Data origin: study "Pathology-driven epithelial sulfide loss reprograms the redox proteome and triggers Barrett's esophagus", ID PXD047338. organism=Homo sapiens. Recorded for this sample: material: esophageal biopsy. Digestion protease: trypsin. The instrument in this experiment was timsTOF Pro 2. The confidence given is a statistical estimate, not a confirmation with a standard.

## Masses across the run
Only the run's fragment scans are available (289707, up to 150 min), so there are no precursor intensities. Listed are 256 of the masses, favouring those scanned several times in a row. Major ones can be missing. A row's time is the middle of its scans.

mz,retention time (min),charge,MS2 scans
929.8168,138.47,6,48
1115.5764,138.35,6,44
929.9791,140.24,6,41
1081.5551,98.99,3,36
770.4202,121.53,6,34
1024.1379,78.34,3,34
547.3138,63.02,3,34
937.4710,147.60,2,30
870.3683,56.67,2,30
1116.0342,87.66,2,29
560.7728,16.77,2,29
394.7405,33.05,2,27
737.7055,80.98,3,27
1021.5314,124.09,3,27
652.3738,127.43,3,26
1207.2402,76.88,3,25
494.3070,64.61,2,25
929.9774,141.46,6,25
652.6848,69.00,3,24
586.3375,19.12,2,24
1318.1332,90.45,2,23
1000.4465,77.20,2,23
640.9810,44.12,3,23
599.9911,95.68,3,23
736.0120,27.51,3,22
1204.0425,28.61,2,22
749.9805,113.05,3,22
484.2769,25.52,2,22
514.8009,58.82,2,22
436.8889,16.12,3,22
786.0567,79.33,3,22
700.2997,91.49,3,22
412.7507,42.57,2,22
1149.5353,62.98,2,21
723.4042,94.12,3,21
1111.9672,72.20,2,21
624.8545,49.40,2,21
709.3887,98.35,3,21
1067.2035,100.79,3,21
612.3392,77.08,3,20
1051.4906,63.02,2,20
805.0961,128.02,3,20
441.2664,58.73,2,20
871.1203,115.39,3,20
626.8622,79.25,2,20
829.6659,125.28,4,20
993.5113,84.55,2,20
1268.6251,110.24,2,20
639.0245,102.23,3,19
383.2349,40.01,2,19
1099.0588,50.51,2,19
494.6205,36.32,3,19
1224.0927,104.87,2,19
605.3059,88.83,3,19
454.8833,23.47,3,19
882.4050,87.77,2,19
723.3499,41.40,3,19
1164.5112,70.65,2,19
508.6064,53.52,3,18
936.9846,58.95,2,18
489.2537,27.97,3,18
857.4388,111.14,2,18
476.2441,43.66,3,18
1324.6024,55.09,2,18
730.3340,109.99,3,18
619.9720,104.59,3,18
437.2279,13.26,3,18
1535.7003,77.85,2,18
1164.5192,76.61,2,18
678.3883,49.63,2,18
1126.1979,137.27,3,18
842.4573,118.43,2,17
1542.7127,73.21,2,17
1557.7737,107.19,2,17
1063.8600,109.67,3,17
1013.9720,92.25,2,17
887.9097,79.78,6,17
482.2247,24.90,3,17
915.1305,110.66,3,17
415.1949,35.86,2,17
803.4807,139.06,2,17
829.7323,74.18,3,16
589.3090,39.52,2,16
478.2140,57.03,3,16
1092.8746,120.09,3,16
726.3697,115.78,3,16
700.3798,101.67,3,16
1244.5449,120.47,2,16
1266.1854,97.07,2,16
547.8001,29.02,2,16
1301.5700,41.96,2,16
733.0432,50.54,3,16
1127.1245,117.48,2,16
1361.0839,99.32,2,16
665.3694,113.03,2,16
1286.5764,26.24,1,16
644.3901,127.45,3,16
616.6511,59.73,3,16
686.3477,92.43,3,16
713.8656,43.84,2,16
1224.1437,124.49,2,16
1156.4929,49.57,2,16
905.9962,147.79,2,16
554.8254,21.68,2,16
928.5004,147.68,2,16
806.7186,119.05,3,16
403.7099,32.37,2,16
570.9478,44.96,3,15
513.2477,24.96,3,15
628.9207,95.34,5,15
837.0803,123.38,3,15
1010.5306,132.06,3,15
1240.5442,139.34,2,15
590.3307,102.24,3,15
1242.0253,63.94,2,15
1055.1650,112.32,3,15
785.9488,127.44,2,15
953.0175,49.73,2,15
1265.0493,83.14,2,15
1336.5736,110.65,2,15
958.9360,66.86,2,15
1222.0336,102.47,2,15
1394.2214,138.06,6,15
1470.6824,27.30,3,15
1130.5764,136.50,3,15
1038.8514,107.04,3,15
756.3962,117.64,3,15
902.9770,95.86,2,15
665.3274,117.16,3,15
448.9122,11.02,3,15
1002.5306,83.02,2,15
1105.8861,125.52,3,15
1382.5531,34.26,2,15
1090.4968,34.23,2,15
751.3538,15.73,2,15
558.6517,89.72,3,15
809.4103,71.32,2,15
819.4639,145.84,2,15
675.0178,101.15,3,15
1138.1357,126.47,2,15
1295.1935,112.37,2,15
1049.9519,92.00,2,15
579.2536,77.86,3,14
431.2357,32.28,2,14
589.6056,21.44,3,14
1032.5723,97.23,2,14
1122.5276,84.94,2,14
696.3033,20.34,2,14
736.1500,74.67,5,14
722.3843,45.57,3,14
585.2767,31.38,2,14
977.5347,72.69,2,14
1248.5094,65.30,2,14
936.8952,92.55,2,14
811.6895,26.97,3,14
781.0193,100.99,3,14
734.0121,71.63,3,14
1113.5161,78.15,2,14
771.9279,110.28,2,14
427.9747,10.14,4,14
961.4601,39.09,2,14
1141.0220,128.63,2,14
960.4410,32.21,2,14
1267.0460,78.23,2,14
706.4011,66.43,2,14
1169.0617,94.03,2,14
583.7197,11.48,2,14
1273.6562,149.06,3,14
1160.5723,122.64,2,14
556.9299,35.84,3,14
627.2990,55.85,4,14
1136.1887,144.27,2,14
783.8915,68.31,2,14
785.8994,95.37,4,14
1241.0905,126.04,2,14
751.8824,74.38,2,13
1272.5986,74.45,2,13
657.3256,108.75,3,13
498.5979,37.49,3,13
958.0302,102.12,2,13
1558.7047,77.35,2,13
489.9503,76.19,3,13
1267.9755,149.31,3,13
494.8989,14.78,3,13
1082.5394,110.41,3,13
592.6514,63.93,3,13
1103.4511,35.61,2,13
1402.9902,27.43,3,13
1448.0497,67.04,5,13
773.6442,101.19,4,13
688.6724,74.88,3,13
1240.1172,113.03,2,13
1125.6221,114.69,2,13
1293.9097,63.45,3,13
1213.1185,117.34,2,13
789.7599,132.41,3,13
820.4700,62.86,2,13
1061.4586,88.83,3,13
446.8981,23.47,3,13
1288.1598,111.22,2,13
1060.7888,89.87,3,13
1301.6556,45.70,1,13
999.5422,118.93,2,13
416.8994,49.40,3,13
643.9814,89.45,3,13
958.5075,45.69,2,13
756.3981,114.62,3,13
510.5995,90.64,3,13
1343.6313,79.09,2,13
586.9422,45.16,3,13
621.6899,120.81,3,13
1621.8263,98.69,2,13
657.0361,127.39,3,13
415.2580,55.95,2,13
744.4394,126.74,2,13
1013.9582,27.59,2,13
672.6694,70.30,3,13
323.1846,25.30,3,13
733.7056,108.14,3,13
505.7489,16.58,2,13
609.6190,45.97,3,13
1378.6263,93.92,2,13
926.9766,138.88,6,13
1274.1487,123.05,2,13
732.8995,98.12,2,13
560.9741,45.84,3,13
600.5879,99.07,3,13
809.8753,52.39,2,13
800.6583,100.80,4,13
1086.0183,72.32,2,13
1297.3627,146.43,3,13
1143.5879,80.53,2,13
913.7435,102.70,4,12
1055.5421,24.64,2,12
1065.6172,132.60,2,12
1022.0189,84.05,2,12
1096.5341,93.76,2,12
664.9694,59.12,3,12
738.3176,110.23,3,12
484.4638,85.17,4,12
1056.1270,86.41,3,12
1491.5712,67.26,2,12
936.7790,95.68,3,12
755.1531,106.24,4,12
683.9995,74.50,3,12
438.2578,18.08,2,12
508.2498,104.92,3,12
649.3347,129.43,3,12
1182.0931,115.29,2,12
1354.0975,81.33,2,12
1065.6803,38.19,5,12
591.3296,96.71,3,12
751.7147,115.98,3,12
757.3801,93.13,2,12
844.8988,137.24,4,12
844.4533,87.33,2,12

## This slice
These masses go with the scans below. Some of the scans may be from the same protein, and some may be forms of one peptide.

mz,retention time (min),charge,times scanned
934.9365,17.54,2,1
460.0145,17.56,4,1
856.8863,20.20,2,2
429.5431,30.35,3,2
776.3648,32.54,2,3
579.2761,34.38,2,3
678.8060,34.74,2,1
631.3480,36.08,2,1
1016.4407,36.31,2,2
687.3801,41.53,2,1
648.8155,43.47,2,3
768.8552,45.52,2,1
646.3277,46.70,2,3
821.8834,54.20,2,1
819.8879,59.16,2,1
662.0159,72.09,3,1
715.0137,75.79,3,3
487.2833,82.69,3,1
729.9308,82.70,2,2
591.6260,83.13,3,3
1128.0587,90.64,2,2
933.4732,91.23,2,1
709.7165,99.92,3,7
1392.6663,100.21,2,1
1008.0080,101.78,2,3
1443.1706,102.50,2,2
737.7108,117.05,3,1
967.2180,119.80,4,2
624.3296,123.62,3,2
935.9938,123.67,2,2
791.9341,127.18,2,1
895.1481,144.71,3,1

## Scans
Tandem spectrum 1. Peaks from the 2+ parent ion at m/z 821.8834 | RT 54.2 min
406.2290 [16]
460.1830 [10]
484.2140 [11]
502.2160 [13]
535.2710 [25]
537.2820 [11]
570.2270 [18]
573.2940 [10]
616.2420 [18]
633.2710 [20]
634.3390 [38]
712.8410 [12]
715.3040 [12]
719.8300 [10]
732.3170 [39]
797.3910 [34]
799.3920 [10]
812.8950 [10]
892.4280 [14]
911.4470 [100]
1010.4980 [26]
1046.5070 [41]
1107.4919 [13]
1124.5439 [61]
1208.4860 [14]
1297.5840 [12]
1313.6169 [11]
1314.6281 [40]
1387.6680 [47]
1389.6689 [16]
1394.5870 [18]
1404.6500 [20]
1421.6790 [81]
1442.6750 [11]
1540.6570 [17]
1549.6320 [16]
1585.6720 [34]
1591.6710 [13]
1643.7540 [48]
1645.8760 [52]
Interpretation: AEQW(kyn)NVNYVETSAK, good
Source protein: Ras-related protein Ral-A (RALA, P11233)
Peak annotations: 406.2290 y4, 535.2710 y5, 634.3390 y6, 797.3910 y7, 911.4470 y8, 1010.4980 y9, 1124.5439 y10, 1314.6281 y11, 1442.6750 y12, 633.2710 b5, 732.3170 b6, 1297.5840 y11-NH3, 712.8410 y12-H2O^2, 616.2420 b5-NH3, 715.3040 b6-NH3, 812.8950 precursor-H2O^2

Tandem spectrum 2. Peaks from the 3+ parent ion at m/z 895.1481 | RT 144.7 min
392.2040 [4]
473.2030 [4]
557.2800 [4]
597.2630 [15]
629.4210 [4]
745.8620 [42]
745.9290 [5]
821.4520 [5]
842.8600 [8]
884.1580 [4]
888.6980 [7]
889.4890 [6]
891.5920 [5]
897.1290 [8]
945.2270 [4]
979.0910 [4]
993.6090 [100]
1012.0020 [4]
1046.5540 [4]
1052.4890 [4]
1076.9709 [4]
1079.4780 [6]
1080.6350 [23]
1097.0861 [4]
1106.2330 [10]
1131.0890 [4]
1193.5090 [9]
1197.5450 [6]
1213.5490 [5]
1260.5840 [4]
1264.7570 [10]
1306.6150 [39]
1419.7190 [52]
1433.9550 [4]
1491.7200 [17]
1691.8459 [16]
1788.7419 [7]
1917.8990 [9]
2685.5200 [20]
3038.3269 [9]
Interpretation: GFGGAM(ox)TDAAALNILALSPPAQNLLLK, tentative
Source protein: Lysosomal acid glucosylceramidase (GBA1, P04062), if the peptide is right
Peak annotations: 993.6090 y9, 1080.6350 y10, 1264.7570 y12, 1079.4780 b12, 1193.5090 b13, 1306.6150 b14, 1419.7190 b15, 889.4890 precursor-NH3^3

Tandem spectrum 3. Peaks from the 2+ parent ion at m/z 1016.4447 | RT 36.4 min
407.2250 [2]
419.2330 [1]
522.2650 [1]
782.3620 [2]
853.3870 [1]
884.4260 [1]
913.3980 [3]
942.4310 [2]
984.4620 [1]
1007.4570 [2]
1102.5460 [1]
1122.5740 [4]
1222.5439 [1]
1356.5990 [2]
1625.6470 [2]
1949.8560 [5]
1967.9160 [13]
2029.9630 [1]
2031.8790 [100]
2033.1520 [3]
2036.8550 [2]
Interpretation: EAEAM(ox)KATEDGTPYDPYK, tentative
Source protein: Oxysterol-binding protein 1 (OSBP, P22059), if the peptide is right
Peak annotations: 407.2250 y3, 782.3620 y6, 1356.5990 y12, 1625.6470 b15

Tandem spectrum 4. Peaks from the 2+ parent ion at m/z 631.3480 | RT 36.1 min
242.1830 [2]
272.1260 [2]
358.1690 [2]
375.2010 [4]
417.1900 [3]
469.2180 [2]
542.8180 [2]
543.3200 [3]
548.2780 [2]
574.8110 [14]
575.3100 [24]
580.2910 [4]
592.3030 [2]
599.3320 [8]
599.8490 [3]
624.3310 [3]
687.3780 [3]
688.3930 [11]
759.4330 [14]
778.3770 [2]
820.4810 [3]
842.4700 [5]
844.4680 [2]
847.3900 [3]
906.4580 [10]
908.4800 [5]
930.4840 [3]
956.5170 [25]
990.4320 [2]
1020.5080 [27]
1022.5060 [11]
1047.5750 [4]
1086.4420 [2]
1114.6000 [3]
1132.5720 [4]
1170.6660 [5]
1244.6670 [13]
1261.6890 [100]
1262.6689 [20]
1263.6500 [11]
Interpretation: LKNM(ox)ALSIAER, firm
Source protein: Nuclear pore complex protein Nup93 (NUP93, Q8N1F7)
Peak annotations: 375.2010 y3, 575.3100 y5, 688.3930 y6, 759.4330 y7, 906.4580 y8, 1020.5080 y9, 574.8110 y10^2, 242.1830 b2, 687.3780 b6, 358.1690 y3-NH3, 842.4700 y8-CH4SO, 1261.6890 precursor

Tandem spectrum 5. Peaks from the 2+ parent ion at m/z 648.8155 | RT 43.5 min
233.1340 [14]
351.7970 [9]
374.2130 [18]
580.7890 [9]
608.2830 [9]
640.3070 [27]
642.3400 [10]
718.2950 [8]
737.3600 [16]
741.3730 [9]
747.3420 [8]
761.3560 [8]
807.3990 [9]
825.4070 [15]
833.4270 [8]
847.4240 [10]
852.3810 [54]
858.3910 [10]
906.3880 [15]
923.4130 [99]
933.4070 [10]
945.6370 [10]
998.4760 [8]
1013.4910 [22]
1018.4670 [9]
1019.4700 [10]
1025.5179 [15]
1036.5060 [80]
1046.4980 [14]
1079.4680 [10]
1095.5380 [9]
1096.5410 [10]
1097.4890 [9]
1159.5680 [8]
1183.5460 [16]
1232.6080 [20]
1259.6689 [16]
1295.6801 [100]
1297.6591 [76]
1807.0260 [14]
Interpretation: M(ox)LLADQGQSW(kyn)K, speculative
Source protein: Glutathione S-transferase P (GSTP1, P09211), if the peptide is right
Peak annotations: 737.3600 y6, 852.3810 y7, 923.4130 y8, 1036.5060 y9, 374.2130 b3, 906.3880 y8-NH3, 1019.4700 y9-NH3, 233.1340 a2, 640.3070 precursor-NH3^2

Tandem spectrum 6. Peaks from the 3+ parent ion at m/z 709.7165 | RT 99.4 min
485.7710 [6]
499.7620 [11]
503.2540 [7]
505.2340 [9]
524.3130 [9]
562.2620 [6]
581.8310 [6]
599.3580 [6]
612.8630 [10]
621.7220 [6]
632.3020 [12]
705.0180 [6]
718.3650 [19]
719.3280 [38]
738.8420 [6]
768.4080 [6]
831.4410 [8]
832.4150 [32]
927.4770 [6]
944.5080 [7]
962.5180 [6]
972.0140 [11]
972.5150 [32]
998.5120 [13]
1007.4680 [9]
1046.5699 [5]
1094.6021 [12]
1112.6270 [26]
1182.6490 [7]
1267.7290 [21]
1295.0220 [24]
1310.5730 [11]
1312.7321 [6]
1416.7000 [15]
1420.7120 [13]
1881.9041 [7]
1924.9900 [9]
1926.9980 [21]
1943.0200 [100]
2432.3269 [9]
Interpretation: ALPGQLKPFETLLSQ(deam)NQGGK, fair / ALPGQLKPFETLLSQN(deam)QGGK, speculative
Too few site-determining ions to place the modification firmly.
Source protein: Glutathione S-transferase P (GSTP1, P09211)
Peak annotations, assuming the first: 503.2540 y5, 632.3020 y6, 719.3280 y7, 832.4150 y8, 1943.0200 y18, 972.0140 y18^2, 1182.6490 b11, 962.5180 b18^2, 927.4770 y9-H2O, 1924.9900 y18-H2O

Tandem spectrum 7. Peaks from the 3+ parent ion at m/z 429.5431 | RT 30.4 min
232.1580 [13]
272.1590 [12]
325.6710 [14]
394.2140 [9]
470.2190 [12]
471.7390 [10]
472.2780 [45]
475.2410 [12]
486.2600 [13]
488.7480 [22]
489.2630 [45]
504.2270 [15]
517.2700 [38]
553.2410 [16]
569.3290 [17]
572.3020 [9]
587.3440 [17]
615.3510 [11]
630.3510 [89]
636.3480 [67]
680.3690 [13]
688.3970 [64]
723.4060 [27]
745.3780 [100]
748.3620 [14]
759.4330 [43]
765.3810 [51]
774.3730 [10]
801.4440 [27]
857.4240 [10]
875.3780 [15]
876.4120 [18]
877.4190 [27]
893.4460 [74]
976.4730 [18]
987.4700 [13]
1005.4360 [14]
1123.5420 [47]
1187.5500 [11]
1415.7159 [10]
Interpretation: VFM(ox)QEFKEGR, good
Source protein: Actin-related protein 2/3 complex subunit 2 (ARPC2, O15144)
Peak annotations: 636.3480 y5, 765.3810 y6, 893.4460 y7, 1187.5500 y9, 748.3620 y6-NH3, 876.4120 y7-NH3, 504.2270 b4-H2O

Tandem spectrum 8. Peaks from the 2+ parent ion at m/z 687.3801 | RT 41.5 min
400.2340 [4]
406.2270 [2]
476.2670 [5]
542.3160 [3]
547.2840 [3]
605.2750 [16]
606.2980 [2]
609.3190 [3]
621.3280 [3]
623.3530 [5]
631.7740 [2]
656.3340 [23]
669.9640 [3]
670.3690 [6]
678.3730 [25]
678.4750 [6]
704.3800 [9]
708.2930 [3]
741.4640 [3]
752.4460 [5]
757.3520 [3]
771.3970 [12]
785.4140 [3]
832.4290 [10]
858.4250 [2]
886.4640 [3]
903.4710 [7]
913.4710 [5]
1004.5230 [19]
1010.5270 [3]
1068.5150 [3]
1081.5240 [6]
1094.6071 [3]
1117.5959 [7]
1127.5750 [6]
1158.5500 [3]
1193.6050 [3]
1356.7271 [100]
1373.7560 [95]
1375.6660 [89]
Interpretation: QKLTAQVEELSK, firm
Source protein: a variant or close relative of Nuclear mitotic apparatus protein 1 (NUMA1, Q14980)
Peak annotations: 476.2670 y4, 704.3800 y6, 832.4290 y7, 903.4710 y8, 1004.5230 y9, 1117.5959 y10, 623.3530 y11^2, 542.3160 b5, 886.4640 y8-NH3, 1010.5270 b9-NH3, 678.3730 precursor-H2O^2, 1373.7560 precursor

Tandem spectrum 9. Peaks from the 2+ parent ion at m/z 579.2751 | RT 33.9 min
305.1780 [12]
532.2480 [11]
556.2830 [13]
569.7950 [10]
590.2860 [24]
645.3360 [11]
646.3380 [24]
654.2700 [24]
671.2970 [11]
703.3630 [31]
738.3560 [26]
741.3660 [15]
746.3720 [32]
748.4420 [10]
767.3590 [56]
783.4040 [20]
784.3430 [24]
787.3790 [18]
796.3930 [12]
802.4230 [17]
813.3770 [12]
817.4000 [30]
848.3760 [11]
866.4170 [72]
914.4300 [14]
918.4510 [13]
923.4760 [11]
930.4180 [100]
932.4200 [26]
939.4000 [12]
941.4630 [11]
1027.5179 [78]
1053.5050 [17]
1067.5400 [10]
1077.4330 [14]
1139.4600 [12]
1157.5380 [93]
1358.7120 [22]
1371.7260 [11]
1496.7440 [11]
Interpretation: NIYLM(ox)DTSGK, good
Source protein: Replication protein A 70 kDa DNA-binding subunit (RPA1, P27694)
Peak annotations: 654.2700 y6, 767.3590 y7, 930.4180 y8, 703.3630 y7-CH4SO

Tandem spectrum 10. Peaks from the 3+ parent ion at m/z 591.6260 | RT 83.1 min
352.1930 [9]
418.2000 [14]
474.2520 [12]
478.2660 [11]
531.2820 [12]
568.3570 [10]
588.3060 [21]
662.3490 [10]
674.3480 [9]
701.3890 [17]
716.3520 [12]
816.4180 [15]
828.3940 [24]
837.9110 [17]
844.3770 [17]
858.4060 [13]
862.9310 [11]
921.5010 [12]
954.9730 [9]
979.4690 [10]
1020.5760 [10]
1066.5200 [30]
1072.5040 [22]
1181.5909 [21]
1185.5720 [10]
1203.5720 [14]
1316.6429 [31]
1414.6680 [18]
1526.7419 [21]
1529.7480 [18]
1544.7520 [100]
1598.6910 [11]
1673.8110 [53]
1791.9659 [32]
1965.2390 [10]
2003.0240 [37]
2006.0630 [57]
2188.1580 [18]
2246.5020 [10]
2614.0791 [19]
Interpretation: VELDLHSYDLGIENR, firm
Source protein: Isocitrate dehydrogenase [NADP] cytoplasmic (IDH1, O75874)
Peak annotations: 418.2000 y3, 531.2820 y4, 588.3060 y5, 701.3890 y6, 816.4180 y7, 979.4690 y8, 1066.5200 y9, 1203.5720 y10, 1316.6429 y11, 716.3520 y12^2, 1544.7520 y13, 1673.8110 y14, 1072.5040 b9, 1185.5720 b10, 1414.6680 y12-NH3, 1526.7419 y13-H2O, 828.3940 y14-H2O^2

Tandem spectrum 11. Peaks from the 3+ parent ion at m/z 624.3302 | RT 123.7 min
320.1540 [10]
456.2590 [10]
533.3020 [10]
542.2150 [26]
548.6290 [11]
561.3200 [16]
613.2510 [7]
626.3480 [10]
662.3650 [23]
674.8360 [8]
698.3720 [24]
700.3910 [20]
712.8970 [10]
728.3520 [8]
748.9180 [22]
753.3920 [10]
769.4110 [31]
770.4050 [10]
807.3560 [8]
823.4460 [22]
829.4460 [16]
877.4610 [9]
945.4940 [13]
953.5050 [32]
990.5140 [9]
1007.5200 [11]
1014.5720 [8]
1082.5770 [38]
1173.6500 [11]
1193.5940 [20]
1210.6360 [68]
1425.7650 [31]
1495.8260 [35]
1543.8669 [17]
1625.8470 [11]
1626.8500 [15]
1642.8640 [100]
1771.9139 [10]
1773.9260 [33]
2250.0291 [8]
Interpretation: VEFATLQEALAHALTEK, firm
Source protein: Nuclear mitotic apparatus protein 1 (NUMA1, Q14980)
Peak annotations: 561.3200 y5, 698.3720 y6, 769.4110 y7, 1082.5770 y10, 1210.6360 y11, 662.3650 y12^2, 712.8970 y13^2, 1495.8260 y14, 1642.8640 y15, 1771.9139 y16, 1193.5940 y11-NH3, 1625.8470 y15-NH3, 877.4610 y16-H2O^2, 1626.8500 y15-NH3 13C

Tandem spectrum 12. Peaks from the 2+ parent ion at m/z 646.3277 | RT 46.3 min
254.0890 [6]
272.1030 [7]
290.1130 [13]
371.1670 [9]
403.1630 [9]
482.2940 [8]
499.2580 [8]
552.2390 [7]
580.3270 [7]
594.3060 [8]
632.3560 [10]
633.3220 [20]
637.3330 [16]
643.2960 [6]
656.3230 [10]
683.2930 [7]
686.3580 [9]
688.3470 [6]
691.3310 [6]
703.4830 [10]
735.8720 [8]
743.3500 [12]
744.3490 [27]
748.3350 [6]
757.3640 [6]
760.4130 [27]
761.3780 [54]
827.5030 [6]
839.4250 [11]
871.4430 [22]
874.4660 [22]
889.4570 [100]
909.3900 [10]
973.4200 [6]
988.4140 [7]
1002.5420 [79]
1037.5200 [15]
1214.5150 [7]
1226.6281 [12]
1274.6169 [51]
Interpretation: AW(diox)IEQEGVTVK, tentative
Source protein: Annexin A8-like protein 1 (ANXA8L1, Q5VT79), if the peptide is right
Peak annotations: 632.3560 y6, 760.4130 y7, 889.4570 y8, 1002.5420 y9, 290.1130 b2, 871.4430 y8-H2O, 272.1030 b2-H2O

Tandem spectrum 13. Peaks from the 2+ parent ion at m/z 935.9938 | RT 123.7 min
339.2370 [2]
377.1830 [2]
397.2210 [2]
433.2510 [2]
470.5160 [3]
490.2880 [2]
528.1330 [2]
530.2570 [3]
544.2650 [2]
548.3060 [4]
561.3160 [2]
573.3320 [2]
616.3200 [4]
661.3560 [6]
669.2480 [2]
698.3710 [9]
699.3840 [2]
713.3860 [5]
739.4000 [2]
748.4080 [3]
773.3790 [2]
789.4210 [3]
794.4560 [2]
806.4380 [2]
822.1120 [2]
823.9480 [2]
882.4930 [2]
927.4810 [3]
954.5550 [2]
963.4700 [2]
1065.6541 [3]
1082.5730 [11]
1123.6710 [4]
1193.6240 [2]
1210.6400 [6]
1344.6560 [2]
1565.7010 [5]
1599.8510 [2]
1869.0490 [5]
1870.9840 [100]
Same neutral mass as scan 11, in a different charge state and at about the same time. Shared peaks include scan 11's y5, y6, y10 and y11.
Interpretation: VEFATLQEALAHALTEK, good
Source protein: Nuclear mitotic apparatus protein 1 (NUMA1, Q14980)
Peak annotations: 490.2880 y4, 561.3160 y5, 698.3710 y6, 882.4930 y8, 1082.5730 y10, 1210.6400 y11, 748.4080 y14^2, 661.3560 b6, 789.4210 b7, 433.2510 y8-NH3^2, 1193.6240 y11-NH3, 530.2570 b5-H2O, 739.4000 b14-NH3^2, 927.4810 precursor-NH3^2, 1870.9840 precursor

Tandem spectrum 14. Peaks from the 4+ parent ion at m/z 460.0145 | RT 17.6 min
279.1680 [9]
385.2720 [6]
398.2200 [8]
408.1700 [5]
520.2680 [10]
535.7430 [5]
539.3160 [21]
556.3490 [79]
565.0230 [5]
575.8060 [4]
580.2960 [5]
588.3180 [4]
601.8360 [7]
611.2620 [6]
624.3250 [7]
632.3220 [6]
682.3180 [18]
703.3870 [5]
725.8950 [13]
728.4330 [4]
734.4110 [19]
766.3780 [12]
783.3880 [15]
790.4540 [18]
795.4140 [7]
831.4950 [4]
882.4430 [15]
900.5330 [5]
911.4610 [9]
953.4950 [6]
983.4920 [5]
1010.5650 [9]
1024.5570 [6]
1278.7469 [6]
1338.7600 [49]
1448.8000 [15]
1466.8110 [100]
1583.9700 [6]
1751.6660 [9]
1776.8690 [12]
Interpretation: VASIQGRPQDTKPGVKR, good
Source protein: RNA-binding protein 33 (RBM33, Q96EV2)
Peak annotations: 556.3490 y5, 900.5330 y8, 1338.7600 y12, 1466.8110 y13, 790.4540 y14^2, 1010.5650 y9-H2O, 1448.8000 y13-H2O

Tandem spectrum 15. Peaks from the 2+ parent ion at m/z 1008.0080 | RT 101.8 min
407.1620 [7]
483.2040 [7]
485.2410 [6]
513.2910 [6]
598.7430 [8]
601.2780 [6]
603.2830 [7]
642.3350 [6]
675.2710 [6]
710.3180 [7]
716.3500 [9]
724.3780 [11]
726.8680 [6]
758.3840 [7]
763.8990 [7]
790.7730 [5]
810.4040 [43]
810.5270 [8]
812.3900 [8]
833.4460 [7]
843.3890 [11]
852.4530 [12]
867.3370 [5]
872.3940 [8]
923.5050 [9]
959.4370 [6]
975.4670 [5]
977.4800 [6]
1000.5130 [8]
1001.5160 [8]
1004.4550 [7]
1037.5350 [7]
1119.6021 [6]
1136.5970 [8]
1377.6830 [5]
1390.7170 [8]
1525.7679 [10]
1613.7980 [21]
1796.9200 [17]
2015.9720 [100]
Interpretation: AFLASPEYVNLPIN(-nh3)GNGKQ, speculative / AFLASPEYVNLPINGN(-nh3)GKQ, speculative
Too few site-determining ions to place the modification firmly.
Source protein: Glutathione S-transferase P (GSTP1, P09211), if the peptide is right
Peak annotations, assuming the first: 810.4040 y8, 923.5050 y9, 1037.5350 y10, 1136.5970 y11, 1525.7679 y14, 1796.9200 y17, 716.3500 b7

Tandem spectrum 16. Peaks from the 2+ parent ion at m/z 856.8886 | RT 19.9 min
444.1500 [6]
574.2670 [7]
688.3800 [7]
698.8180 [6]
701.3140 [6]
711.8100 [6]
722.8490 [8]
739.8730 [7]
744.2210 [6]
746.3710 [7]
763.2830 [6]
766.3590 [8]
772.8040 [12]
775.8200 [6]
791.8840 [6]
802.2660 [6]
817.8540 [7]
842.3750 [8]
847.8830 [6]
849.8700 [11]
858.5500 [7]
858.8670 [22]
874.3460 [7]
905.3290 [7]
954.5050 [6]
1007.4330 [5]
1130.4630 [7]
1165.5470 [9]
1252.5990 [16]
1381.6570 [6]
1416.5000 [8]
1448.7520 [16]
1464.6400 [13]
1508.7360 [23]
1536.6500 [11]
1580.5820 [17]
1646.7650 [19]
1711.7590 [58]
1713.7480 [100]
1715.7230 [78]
Interpretation: GM(ox)QGASANTLNSETSTK, good
Source protein: Caspase-10 (CASP10, Q92851)
Peak annotations: 766.3590 y7, 1165.5470 y11, 1252.5990 y12, 1508.7360 y15, 444.1500 b5-NH3, 847.8830 precursor-H2O^2

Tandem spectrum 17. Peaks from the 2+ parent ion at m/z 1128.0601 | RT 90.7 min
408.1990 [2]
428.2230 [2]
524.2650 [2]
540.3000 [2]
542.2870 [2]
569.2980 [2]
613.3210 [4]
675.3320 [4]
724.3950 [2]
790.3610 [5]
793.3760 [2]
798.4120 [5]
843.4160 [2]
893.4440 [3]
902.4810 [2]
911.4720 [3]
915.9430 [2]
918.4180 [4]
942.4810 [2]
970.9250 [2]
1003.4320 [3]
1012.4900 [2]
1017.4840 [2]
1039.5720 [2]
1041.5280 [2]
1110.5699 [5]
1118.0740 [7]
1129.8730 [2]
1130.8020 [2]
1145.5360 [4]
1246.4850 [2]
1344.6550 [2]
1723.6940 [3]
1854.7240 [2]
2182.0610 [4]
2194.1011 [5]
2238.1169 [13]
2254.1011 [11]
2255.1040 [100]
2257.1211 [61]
Interpretation: ELEGLAGQLQAQVQDNEGLSR, firm
Source protein: Golgin subfamily A member 2 (GOLGA2, Q08379)
Peak annotations: 675.3320 y6, 790.3610 y7, 918.4180 y8, 1017.4840 y9, 1145.5360 y10, 1344.6550 y12, 942.4810 y18^2, 542.2870 b5, 613.3210 b6, 798.4120 b8, 911.4720 b9, 1110.5699 b11, 524.2650 b5-H2O, 2255.1040 precursor

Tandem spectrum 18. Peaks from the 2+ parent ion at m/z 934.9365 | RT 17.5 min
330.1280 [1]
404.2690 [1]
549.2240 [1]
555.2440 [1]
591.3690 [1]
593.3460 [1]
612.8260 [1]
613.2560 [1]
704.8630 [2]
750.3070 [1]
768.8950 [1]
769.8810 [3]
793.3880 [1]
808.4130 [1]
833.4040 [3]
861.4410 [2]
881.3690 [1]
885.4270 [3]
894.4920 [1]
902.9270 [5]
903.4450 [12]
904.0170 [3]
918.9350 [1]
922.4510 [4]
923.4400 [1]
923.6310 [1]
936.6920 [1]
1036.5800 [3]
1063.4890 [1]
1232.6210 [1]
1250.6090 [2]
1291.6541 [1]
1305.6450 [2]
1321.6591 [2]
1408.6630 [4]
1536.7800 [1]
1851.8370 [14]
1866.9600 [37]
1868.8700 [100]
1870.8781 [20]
Interpretation: GM(ox)QGASANTLNSETSTKR, good
Source protein: Caspase-10 (CASP10, Q92851)
Peak annotations: 404.2690 y3, 808.4130 y7, 922.4510 y8, 1250.6090 y11, 1321.6591 y12, 704.8630 y13^2, 1536.7800 y15, 768.8950 y15^2, 1232.6210 y11-H2O

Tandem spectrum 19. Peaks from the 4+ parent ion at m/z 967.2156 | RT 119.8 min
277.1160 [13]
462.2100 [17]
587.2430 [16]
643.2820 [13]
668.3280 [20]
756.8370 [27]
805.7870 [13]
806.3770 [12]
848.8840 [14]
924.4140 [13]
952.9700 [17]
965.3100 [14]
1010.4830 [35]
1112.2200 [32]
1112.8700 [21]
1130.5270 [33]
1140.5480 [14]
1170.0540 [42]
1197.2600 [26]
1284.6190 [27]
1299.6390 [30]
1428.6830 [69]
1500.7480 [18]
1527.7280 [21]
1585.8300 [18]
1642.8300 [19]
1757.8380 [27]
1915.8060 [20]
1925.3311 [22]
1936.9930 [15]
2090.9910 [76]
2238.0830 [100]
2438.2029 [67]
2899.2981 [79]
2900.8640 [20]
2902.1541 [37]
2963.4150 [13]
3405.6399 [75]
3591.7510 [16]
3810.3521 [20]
Interpretation: FENAAAGNKPEAVEVTFADFDGVLYHISNPNGDKTK, good
Source protein: Actin-related protein 2/3 complex subunit 2 (ARPC2, O15144)
Peak annotations: 1585.8300 y14, 1642.8300 y15, 952.9700 y17^2, 1010.4830 y18^2, 2090.9910 y19, 2238.0830 y20, 1170.0540 y21^2, 2438.2029 y22, 2963.4150 y27, 1197.2600 y34^3, 277.1160 b2, 1299.6390 b13, 1428.6830 b14, 1527.7280 b15, 587.2430 b6-NH3, 643.2820 b7-H2O, 806.3770 b16-NH3^2, 1757.8380 b17-H2O

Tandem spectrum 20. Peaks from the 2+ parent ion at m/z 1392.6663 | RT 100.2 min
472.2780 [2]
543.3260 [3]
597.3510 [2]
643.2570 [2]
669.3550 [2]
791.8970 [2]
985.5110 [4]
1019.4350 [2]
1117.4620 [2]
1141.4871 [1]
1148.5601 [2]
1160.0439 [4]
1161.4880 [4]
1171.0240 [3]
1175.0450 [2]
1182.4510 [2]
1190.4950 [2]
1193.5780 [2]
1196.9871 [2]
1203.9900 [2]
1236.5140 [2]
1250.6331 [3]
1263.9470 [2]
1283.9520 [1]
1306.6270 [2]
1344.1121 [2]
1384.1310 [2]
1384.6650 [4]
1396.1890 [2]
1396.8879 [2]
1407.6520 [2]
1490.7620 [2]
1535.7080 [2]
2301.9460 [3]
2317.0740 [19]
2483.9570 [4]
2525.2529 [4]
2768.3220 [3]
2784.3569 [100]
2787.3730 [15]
Interpretation: STALVVDGELYTGTVSSFQGNDPAISR, tentative
Source protein: Semaphorin-4B (SEMA4B, Q9NPR2), if the peptide is right
Peak annotations: 543.3260 y5, 2525.2529 y24, 472.2780 b5, 985.5110 b10, 2784.3569 precursor

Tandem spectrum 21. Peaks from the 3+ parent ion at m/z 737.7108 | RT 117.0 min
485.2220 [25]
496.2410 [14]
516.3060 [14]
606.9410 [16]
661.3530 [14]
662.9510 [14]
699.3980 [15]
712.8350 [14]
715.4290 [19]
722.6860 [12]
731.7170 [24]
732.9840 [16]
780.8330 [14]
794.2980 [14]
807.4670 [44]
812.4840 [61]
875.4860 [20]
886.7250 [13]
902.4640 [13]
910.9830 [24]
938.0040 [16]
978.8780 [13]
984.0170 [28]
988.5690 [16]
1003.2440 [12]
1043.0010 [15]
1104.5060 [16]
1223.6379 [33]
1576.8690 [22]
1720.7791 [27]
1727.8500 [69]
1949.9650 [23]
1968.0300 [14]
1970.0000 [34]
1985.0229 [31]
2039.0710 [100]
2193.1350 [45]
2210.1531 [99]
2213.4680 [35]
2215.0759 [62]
Interpretation: ATAFN(deam)EQVDKFFPLIEVNK, tentative / ATAFNEQ(deam)VDKFFPLIEVNK, speculative / ATAFNEQVDKFFPLIEVNK as its M+1 isotope, speculative
Source protein: Replication protein A 70 kDa DNA-binding subunit (RPA1, P27694), if the peptide is right
Peak annotations, assuming the first: 715.4290 y6, 812.4840 y7, 1576.8690 y13, 910.9830 y15^2, 1968.0300 y16, 2039.0710 y17, 902.4640 y15-NH3^2, 1949.9650 y16-H2O, 731.7170 precursor-H2O^3

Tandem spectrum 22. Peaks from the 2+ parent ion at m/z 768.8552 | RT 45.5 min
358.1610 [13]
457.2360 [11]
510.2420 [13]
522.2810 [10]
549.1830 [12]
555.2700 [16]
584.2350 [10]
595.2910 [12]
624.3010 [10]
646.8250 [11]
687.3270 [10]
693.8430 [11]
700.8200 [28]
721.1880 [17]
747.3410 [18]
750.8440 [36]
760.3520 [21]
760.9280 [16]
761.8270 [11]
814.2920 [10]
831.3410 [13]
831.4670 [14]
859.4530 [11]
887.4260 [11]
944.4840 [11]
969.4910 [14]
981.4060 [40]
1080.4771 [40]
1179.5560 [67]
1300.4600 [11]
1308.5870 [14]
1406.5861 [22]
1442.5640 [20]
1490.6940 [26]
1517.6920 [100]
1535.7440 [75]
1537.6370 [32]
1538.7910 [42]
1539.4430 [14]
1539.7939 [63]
Interpretation: VEEVVSLM(ox)NEDEK, good
Source protein: Inhibitor of nuclear factor kappa-B kinase subunit beta (IKBKB, O14920)
Peak annotations: 981.4060 y8, 1080.4771 y9, 1179.5560 y10, 1308.5870 y11, 358.1610 b3, 457.2360 b4, 760.3520 precursor-NH3^2

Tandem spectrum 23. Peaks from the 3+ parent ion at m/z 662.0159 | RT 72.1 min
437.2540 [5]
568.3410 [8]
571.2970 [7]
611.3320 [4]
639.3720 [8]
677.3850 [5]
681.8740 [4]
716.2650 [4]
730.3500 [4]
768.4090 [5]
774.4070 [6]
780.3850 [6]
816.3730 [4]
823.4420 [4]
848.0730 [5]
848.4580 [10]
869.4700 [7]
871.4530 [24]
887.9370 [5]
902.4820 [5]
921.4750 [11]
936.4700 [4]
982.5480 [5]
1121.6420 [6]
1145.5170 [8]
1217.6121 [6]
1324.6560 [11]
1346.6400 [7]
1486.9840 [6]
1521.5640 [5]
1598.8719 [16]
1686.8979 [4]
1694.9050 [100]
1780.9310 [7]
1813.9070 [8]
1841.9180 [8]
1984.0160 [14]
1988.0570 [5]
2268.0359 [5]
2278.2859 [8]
Interpretation: AAM(ox)PPQIIQFPEDQKVR, good
Source protein: Myosin light chain kinase, smooth muscle (MYLK, Q15746)
Peak annotations: 774.4070 y6, 871.4530 y7, 1694.9050 y14, 921.4750 y15^2

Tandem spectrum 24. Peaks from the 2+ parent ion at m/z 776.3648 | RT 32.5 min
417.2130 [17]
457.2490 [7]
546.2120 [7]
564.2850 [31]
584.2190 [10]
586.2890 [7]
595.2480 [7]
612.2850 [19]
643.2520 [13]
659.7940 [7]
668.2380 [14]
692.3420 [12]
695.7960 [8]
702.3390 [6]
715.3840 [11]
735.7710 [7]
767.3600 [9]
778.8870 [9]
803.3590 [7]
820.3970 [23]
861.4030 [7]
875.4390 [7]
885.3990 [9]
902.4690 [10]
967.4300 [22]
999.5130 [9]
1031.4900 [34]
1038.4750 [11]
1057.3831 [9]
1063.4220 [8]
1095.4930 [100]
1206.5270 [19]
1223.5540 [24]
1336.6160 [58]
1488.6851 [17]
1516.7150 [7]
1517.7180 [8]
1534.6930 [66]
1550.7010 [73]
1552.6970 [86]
Interpretation: SQLQGAM(ox)QQFNQR, firm
Source protein: E3 ubiquitin-protein ligase Itchy homolog (ITCH, Q96J02)
Peak annotations: 417.2130 y3, 564.2850 y4, 692.3420 y5, 820.3970 y6, 967.4300 y7, 1038.4750 y8, 1095.4930 y9, 1223.5540 y10, 612.2850 y10^2, 1336.6160 y11, 457.2490 b4, 803.3590 y6-NH3, 1031.4900 y9-CH4SO, 1206.5270 y10-NH3, 767.3600 precursor-H2O^2

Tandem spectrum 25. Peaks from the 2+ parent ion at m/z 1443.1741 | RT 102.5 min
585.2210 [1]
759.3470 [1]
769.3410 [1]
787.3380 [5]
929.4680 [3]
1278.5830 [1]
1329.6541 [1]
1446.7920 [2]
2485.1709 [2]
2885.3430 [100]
Interpretation: AEAESDALPDDTVIESEALPSDIAAEAR, tentative
Source protein: ATP-dependent RNA helicase DDX24 (DDX24, Q9GZR7), if the peptide is right
Peak annotations: 929.4680 y9, 1329.6541 y13, 2485.1709 y24, 787.3380 b8, 585.2210 b6-H2O, 769.3410 b8-H2O, 759.3470 a8, 2885.3430 precursor

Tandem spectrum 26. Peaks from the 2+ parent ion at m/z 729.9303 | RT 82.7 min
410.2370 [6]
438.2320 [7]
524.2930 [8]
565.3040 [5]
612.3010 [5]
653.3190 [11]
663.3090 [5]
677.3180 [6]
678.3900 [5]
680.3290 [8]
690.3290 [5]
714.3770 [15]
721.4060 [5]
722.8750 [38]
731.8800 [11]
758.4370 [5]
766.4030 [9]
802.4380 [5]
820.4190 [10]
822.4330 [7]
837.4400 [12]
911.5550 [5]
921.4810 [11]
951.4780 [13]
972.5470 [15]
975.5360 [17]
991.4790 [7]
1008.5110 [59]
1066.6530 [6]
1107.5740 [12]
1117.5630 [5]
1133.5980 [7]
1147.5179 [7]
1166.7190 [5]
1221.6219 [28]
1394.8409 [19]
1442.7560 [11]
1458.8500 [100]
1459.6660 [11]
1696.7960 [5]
Interpretation: KELIINEILVM(ox)K, tentative
Source protein: Serine/threonine-protein kinase PAK 2 (PAK2, Q13177), if the peptide is right
Peak annotations: 975.5360 y8, 1066.6530 b9, 911.5550 y8-CH4SO, 721.4060 precursor-NH3^2

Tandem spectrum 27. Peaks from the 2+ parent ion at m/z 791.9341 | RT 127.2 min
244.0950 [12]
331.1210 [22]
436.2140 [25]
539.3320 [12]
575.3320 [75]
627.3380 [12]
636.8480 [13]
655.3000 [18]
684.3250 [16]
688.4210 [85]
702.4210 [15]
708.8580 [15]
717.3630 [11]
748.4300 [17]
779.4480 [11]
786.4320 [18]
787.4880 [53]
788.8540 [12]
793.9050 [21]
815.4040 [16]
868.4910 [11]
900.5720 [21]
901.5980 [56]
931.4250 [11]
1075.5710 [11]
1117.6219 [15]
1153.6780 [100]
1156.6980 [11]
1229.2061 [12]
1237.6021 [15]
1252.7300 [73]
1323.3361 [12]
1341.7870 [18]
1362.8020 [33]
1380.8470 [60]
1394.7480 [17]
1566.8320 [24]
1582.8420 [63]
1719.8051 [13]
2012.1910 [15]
Interpretation: SDQVN(-nh3)GVLVLSLLDK, fair
Source protein: Caveolae-associated protein 1 (CAVIN1, Q6NZI2), if the peptide is right
Peak annotations: 575.3320 y5, 688.4210 y6, 787.4880 y7, 900.5720 y8, 1153.6780 y11, 1252.7300 y12, 748.4300 y14^2, 331.1210 b3, 1362.8020 y13-H2O

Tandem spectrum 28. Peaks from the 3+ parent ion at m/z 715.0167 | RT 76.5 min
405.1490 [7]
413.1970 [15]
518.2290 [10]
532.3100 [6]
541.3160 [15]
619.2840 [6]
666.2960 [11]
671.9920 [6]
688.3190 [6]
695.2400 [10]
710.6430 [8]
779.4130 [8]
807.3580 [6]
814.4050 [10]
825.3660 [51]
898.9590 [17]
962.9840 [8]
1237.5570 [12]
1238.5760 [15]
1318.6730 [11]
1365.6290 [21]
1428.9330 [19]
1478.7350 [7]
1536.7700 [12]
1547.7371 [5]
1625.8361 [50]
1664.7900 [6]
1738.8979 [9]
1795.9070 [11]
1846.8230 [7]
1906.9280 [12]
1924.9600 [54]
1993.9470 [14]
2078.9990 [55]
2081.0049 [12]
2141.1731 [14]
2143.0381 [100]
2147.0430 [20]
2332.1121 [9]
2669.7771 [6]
Interpretation: AM(ox)EGIFIKPSVEPSAGHDEL, good
Source protein: Stromal cell-derived factor 2-like protein 1 (SDF2L1, Q9HCN8)
Peak annotations: 825.3660 y8, 413.1970 y8^2, 1237.5570 y12, 619.2840 y12^2, 1478.7350 y14, 1625.8361 y15, 1738.8979 y16, 1795.9070 y17, 1924.9600 y18, 962.9840 y18^2, 405.1490 b4, 518.2290 b5, 1318.6730 b12, 807.3580 y8-H2O, 1906.9280 y18-H2O, 1993.9470 b19-H2O, 2143.0381 precursor

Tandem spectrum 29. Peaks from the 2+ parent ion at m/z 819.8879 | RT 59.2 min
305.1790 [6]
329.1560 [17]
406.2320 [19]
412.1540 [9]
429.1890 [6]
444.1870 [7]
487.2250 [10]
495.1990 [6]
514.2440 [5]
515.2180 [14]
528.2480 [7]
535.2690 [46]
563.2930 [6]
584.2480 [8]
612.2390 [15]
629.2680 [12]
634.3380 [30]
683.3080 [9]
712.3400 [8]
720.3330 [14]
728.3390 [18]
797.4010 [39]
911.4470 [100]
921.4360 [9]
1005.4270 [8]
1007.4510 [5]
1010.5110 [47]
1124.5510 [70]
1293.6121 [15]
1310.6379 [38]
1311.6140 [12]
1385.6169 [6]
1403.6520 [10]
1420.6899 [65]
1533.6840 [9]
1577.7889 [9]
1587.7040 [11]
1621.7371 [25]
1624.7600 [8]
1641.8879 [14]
Relative to scan 1, the neutral mass is about 3.99 Da lighter. Recurring here: that scan's y4, y5, y6, y7, y8, y9 and y10. Shifted by that mass: that scan's b5 to 629.2680, b6 to 728.3390, y11 to 1310.6379.
Interpretation: AEQWNVNYVETSAK, firm
Source protein: Ras-related protein Ral-A (RALA, P11233)
Peak annotations: 305.1790 y3, 406.2320 y4, 535.2690 y5, 634.3380 y6, 797.4010 y7, 911.4470 y8, 1010.5110 y9, 1124.5510 y10, 1310.6379 y11, 515.2180 b4, 629.2680 b5, 728.3390 b6, 1005.4270 b8, 1293.6121 y11-NH3, 1420.6899 y12-H2O, 612.2390 b5-NH3, 487.2250 a4, 429.1890 QWN internal, 444.1870 EQW internal

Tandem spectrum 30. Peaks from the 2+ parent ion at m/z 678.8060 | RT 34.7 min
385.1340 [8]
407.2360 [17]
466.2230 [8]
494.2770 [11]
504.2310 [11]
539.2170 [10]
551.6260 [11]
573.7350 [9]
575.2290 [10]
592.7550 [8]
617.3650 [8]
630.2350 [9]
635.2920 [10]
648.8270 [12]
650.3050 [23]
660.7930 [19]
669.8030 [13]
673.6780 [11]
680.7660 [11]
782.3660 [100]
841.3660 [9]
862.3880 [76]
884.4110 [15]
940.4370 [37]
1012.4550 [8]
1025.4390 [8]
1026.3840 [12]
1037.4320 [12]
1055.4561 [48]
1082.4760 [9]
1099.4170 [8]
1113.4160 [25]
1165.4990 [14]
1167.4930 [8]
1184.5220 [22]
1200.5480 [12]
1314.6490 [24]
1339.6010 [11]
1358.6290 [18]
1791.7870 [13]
Interpretation: ATEDGTPYDPYK, good
Source protein: Oxysterol-binding protein 1 (OSBP, P22059)
Peak annotations: 407.2360 y3, 782.3660 y6, 940.4370 y8, 1055.4561 y9, 1184.5220 y10, 592.7550 y10^2, 575.2290 b6, 1167.4930 y10-NH3, 669.8030 precursor-H2O^2

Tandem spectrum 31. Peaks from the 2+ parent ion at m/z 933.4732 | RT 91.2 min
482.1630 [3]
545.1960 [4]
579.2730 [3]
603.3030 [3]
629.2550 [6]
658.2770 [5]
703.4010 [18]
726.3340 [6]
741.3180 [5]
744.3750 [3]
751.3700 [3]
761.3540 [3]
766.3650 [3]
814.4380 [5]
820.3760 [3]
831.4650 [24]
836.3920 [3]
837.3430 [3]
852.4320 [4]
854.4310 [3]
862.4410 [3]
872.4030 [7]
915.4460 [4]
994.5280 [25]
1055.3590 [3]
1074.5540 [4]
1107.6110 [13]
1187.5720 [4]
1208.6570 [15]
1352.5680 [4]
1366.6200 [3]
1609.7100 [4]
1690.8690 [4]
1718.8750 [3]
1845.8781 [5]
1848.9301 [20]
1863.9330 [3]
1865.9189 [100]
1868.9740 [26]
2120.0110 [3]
Interpretation: FQD(-h2o)GDLTLYQSNTILR, speculative / FQDGD(-h2o)LTLYQSNTILR, speculative
Too few site-determining ions to place the modification firmly.
Source protein: Glutathione S-transferase P (GSTP1, P09211), if the peptide is right
Peak annotations, assuming the first: 703.4010 y6, 831.4650 y7, 994.5280 y8, 1107.6110 y9, 1208.6570 y10, 1718.8750 y15, 545.1960 b5, 658.2770 b6, 872.4030 b8, 814.4380 y7-NH3, 741.3180 b7-H2O, 1865.9189 precursor

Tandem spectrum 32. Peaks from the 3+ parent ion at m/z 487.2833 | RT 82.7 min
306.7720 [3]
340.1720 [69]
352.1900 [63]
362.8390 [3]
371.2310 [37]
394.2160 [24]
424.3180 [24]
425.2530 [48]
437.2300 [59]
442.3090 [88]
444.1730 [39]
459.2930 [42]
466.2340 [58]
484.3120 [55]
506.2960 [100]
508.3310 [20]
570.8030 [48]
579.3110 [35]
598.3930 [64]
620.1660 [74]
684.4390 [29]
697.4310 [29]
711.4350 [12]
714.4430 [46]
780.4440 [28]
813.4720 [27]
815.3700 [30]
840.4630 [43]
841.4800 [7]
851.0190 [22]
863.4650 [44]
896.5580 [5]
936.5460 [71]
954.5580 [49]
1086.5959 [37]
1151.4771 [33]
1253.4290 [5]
Interpretation: KELIIN(deam)EILVM(ox)K, tentative
Source protein: Serine/threonine-protein kinase PAK 2 (PAK2, Q13177), if the peptide is right
Peak annotations: 506.2960 y4, 863.4650 y7, 371.2310 b3, 484.3120 b4, 841.4800 b7, 954.5580 b8, 442.3090 y4-CH4SO, 936.5460 b8-H2O, 813.4720 a7

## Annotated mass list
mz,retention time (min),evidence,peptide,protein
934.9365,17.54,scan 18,GM(ox)QGASANTLNSETSTKR,CASP10
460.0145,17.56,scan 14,VASIQGRPQDTKPGVKR,RBM33
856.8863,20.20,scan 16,GM(ox)QGASANTLNSETSTK,CASP10
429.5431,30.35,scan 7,VFM(ox)QEFKEGR,ARPC2
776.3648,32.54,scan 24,SQLQGAM(ox)QQFNQR,ITCH
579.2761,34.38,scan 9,NIYLM(ox)DTSGK,RPA1
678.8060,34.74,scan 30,ATEDGTPYDPYK,OSBP
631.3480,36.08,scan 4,LKNM(ox)ALSIAER,NUP93
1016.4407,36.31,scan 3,EAEAM(ox)KATEDGTPYDPYK (uncertain),"OSBP, if the peptide is right"
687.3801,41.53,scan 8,QKLTAQVEELSK,a variant or close relative of NUMA1
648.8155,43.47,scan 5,M(ox)LLADQGQSW(kyn)K (only a guess),"GSTP1, if the peptide is right"
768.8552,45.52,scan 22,VEEVVSLM(ox)NEDEK,IKBKB
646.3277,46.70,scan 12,AW(diox)IEQEGVTVK (only a guess),"ANXA8L1, if the peptide is right"
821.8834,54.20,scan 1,AEQW(kyn)NVNYVETSAK,RALA
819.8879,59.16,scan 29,AEQWNVNYVETSAK,RALA
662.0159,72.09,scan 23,AAM(ox)PPQIIQFPEDQKVR,MYLK
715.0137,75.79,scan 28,AM(ox)EGIFIKPSVEPSAGHDEL,SDF2L1
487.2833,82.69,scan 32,KELIIN(deam)EILVM(ox)K (uncertain),"PAK2, if the peptide is right"
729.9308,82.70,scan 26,KELIINEILVM(ox)K (uncertain),"PAK2, if the peptide is right"
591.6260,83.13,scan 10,VELDLHSYDLGIENR,IDH1
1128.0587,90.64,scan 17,ELEGLAGQLQAQVQDNEGLSR,GOLGA2
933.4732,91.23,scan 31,FQD(-h2o)GDLTLYQSNTILR (only a guess),"GSTP1, if the peptide is right"
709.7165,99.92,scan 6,ALPGQLKPFETLLSQ(deam)NQGGK (site uncertain),GSTP1
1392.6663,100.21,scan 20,STALVVDGELYTGTVSSFQGNDPAISR (uncertain),"SEMA4B, if the peptide is right"
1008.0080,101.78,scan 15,AFLASPEYVNLPIN(-nh3)GNGKQ (only a guess),"GSTP1, if the peptide is right"
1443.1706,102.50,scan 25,AEAESDALPDDTVIESEALPSDIAAEAR (uncertain),"DDX24, if the peptide is right"
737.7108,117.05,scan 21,ATAFN(deam)EQVDKFFPLIEVNK (only a guess),"RPA1, if the peptide is right"
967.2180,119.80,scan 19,FENAAAGNKPEAVEVTFADFDGVLYHISNPNGDKTK,ARPC2
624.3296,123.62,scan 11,VEFATLQEALAHALTEK,NUMA1
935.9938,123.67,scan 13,VEFATLQEALAHALTEK,NUMA1
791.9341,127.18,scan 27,SDQVN(-nh3)GVLVLSLLDK (uncertain),"CAVIN1, if the peptide is right"
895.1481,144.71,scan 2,GFGGAM(ox)TDAAALNILALSPPAQNLLLK (uncertain),"GBA1, if the peptide is right"

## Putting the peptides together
- Scans 7 and 19: 2 peptides of Actin-related protein 2/3 complex subunit 2 (ARPC2, O15144). These scans cover residues 19-54 and 180-189 of its 300 residues.
- Scans 8, 11 and 13: 2 peptides of Nuclear mitotic apparatus protein 1 (NUMA1, Q14980) or of its close relatives.
- Scans 16 and 18: 2 peptides of Caspase-10 (CASP10, Q92851). These scans cover residues 255-272 of its 521 residues.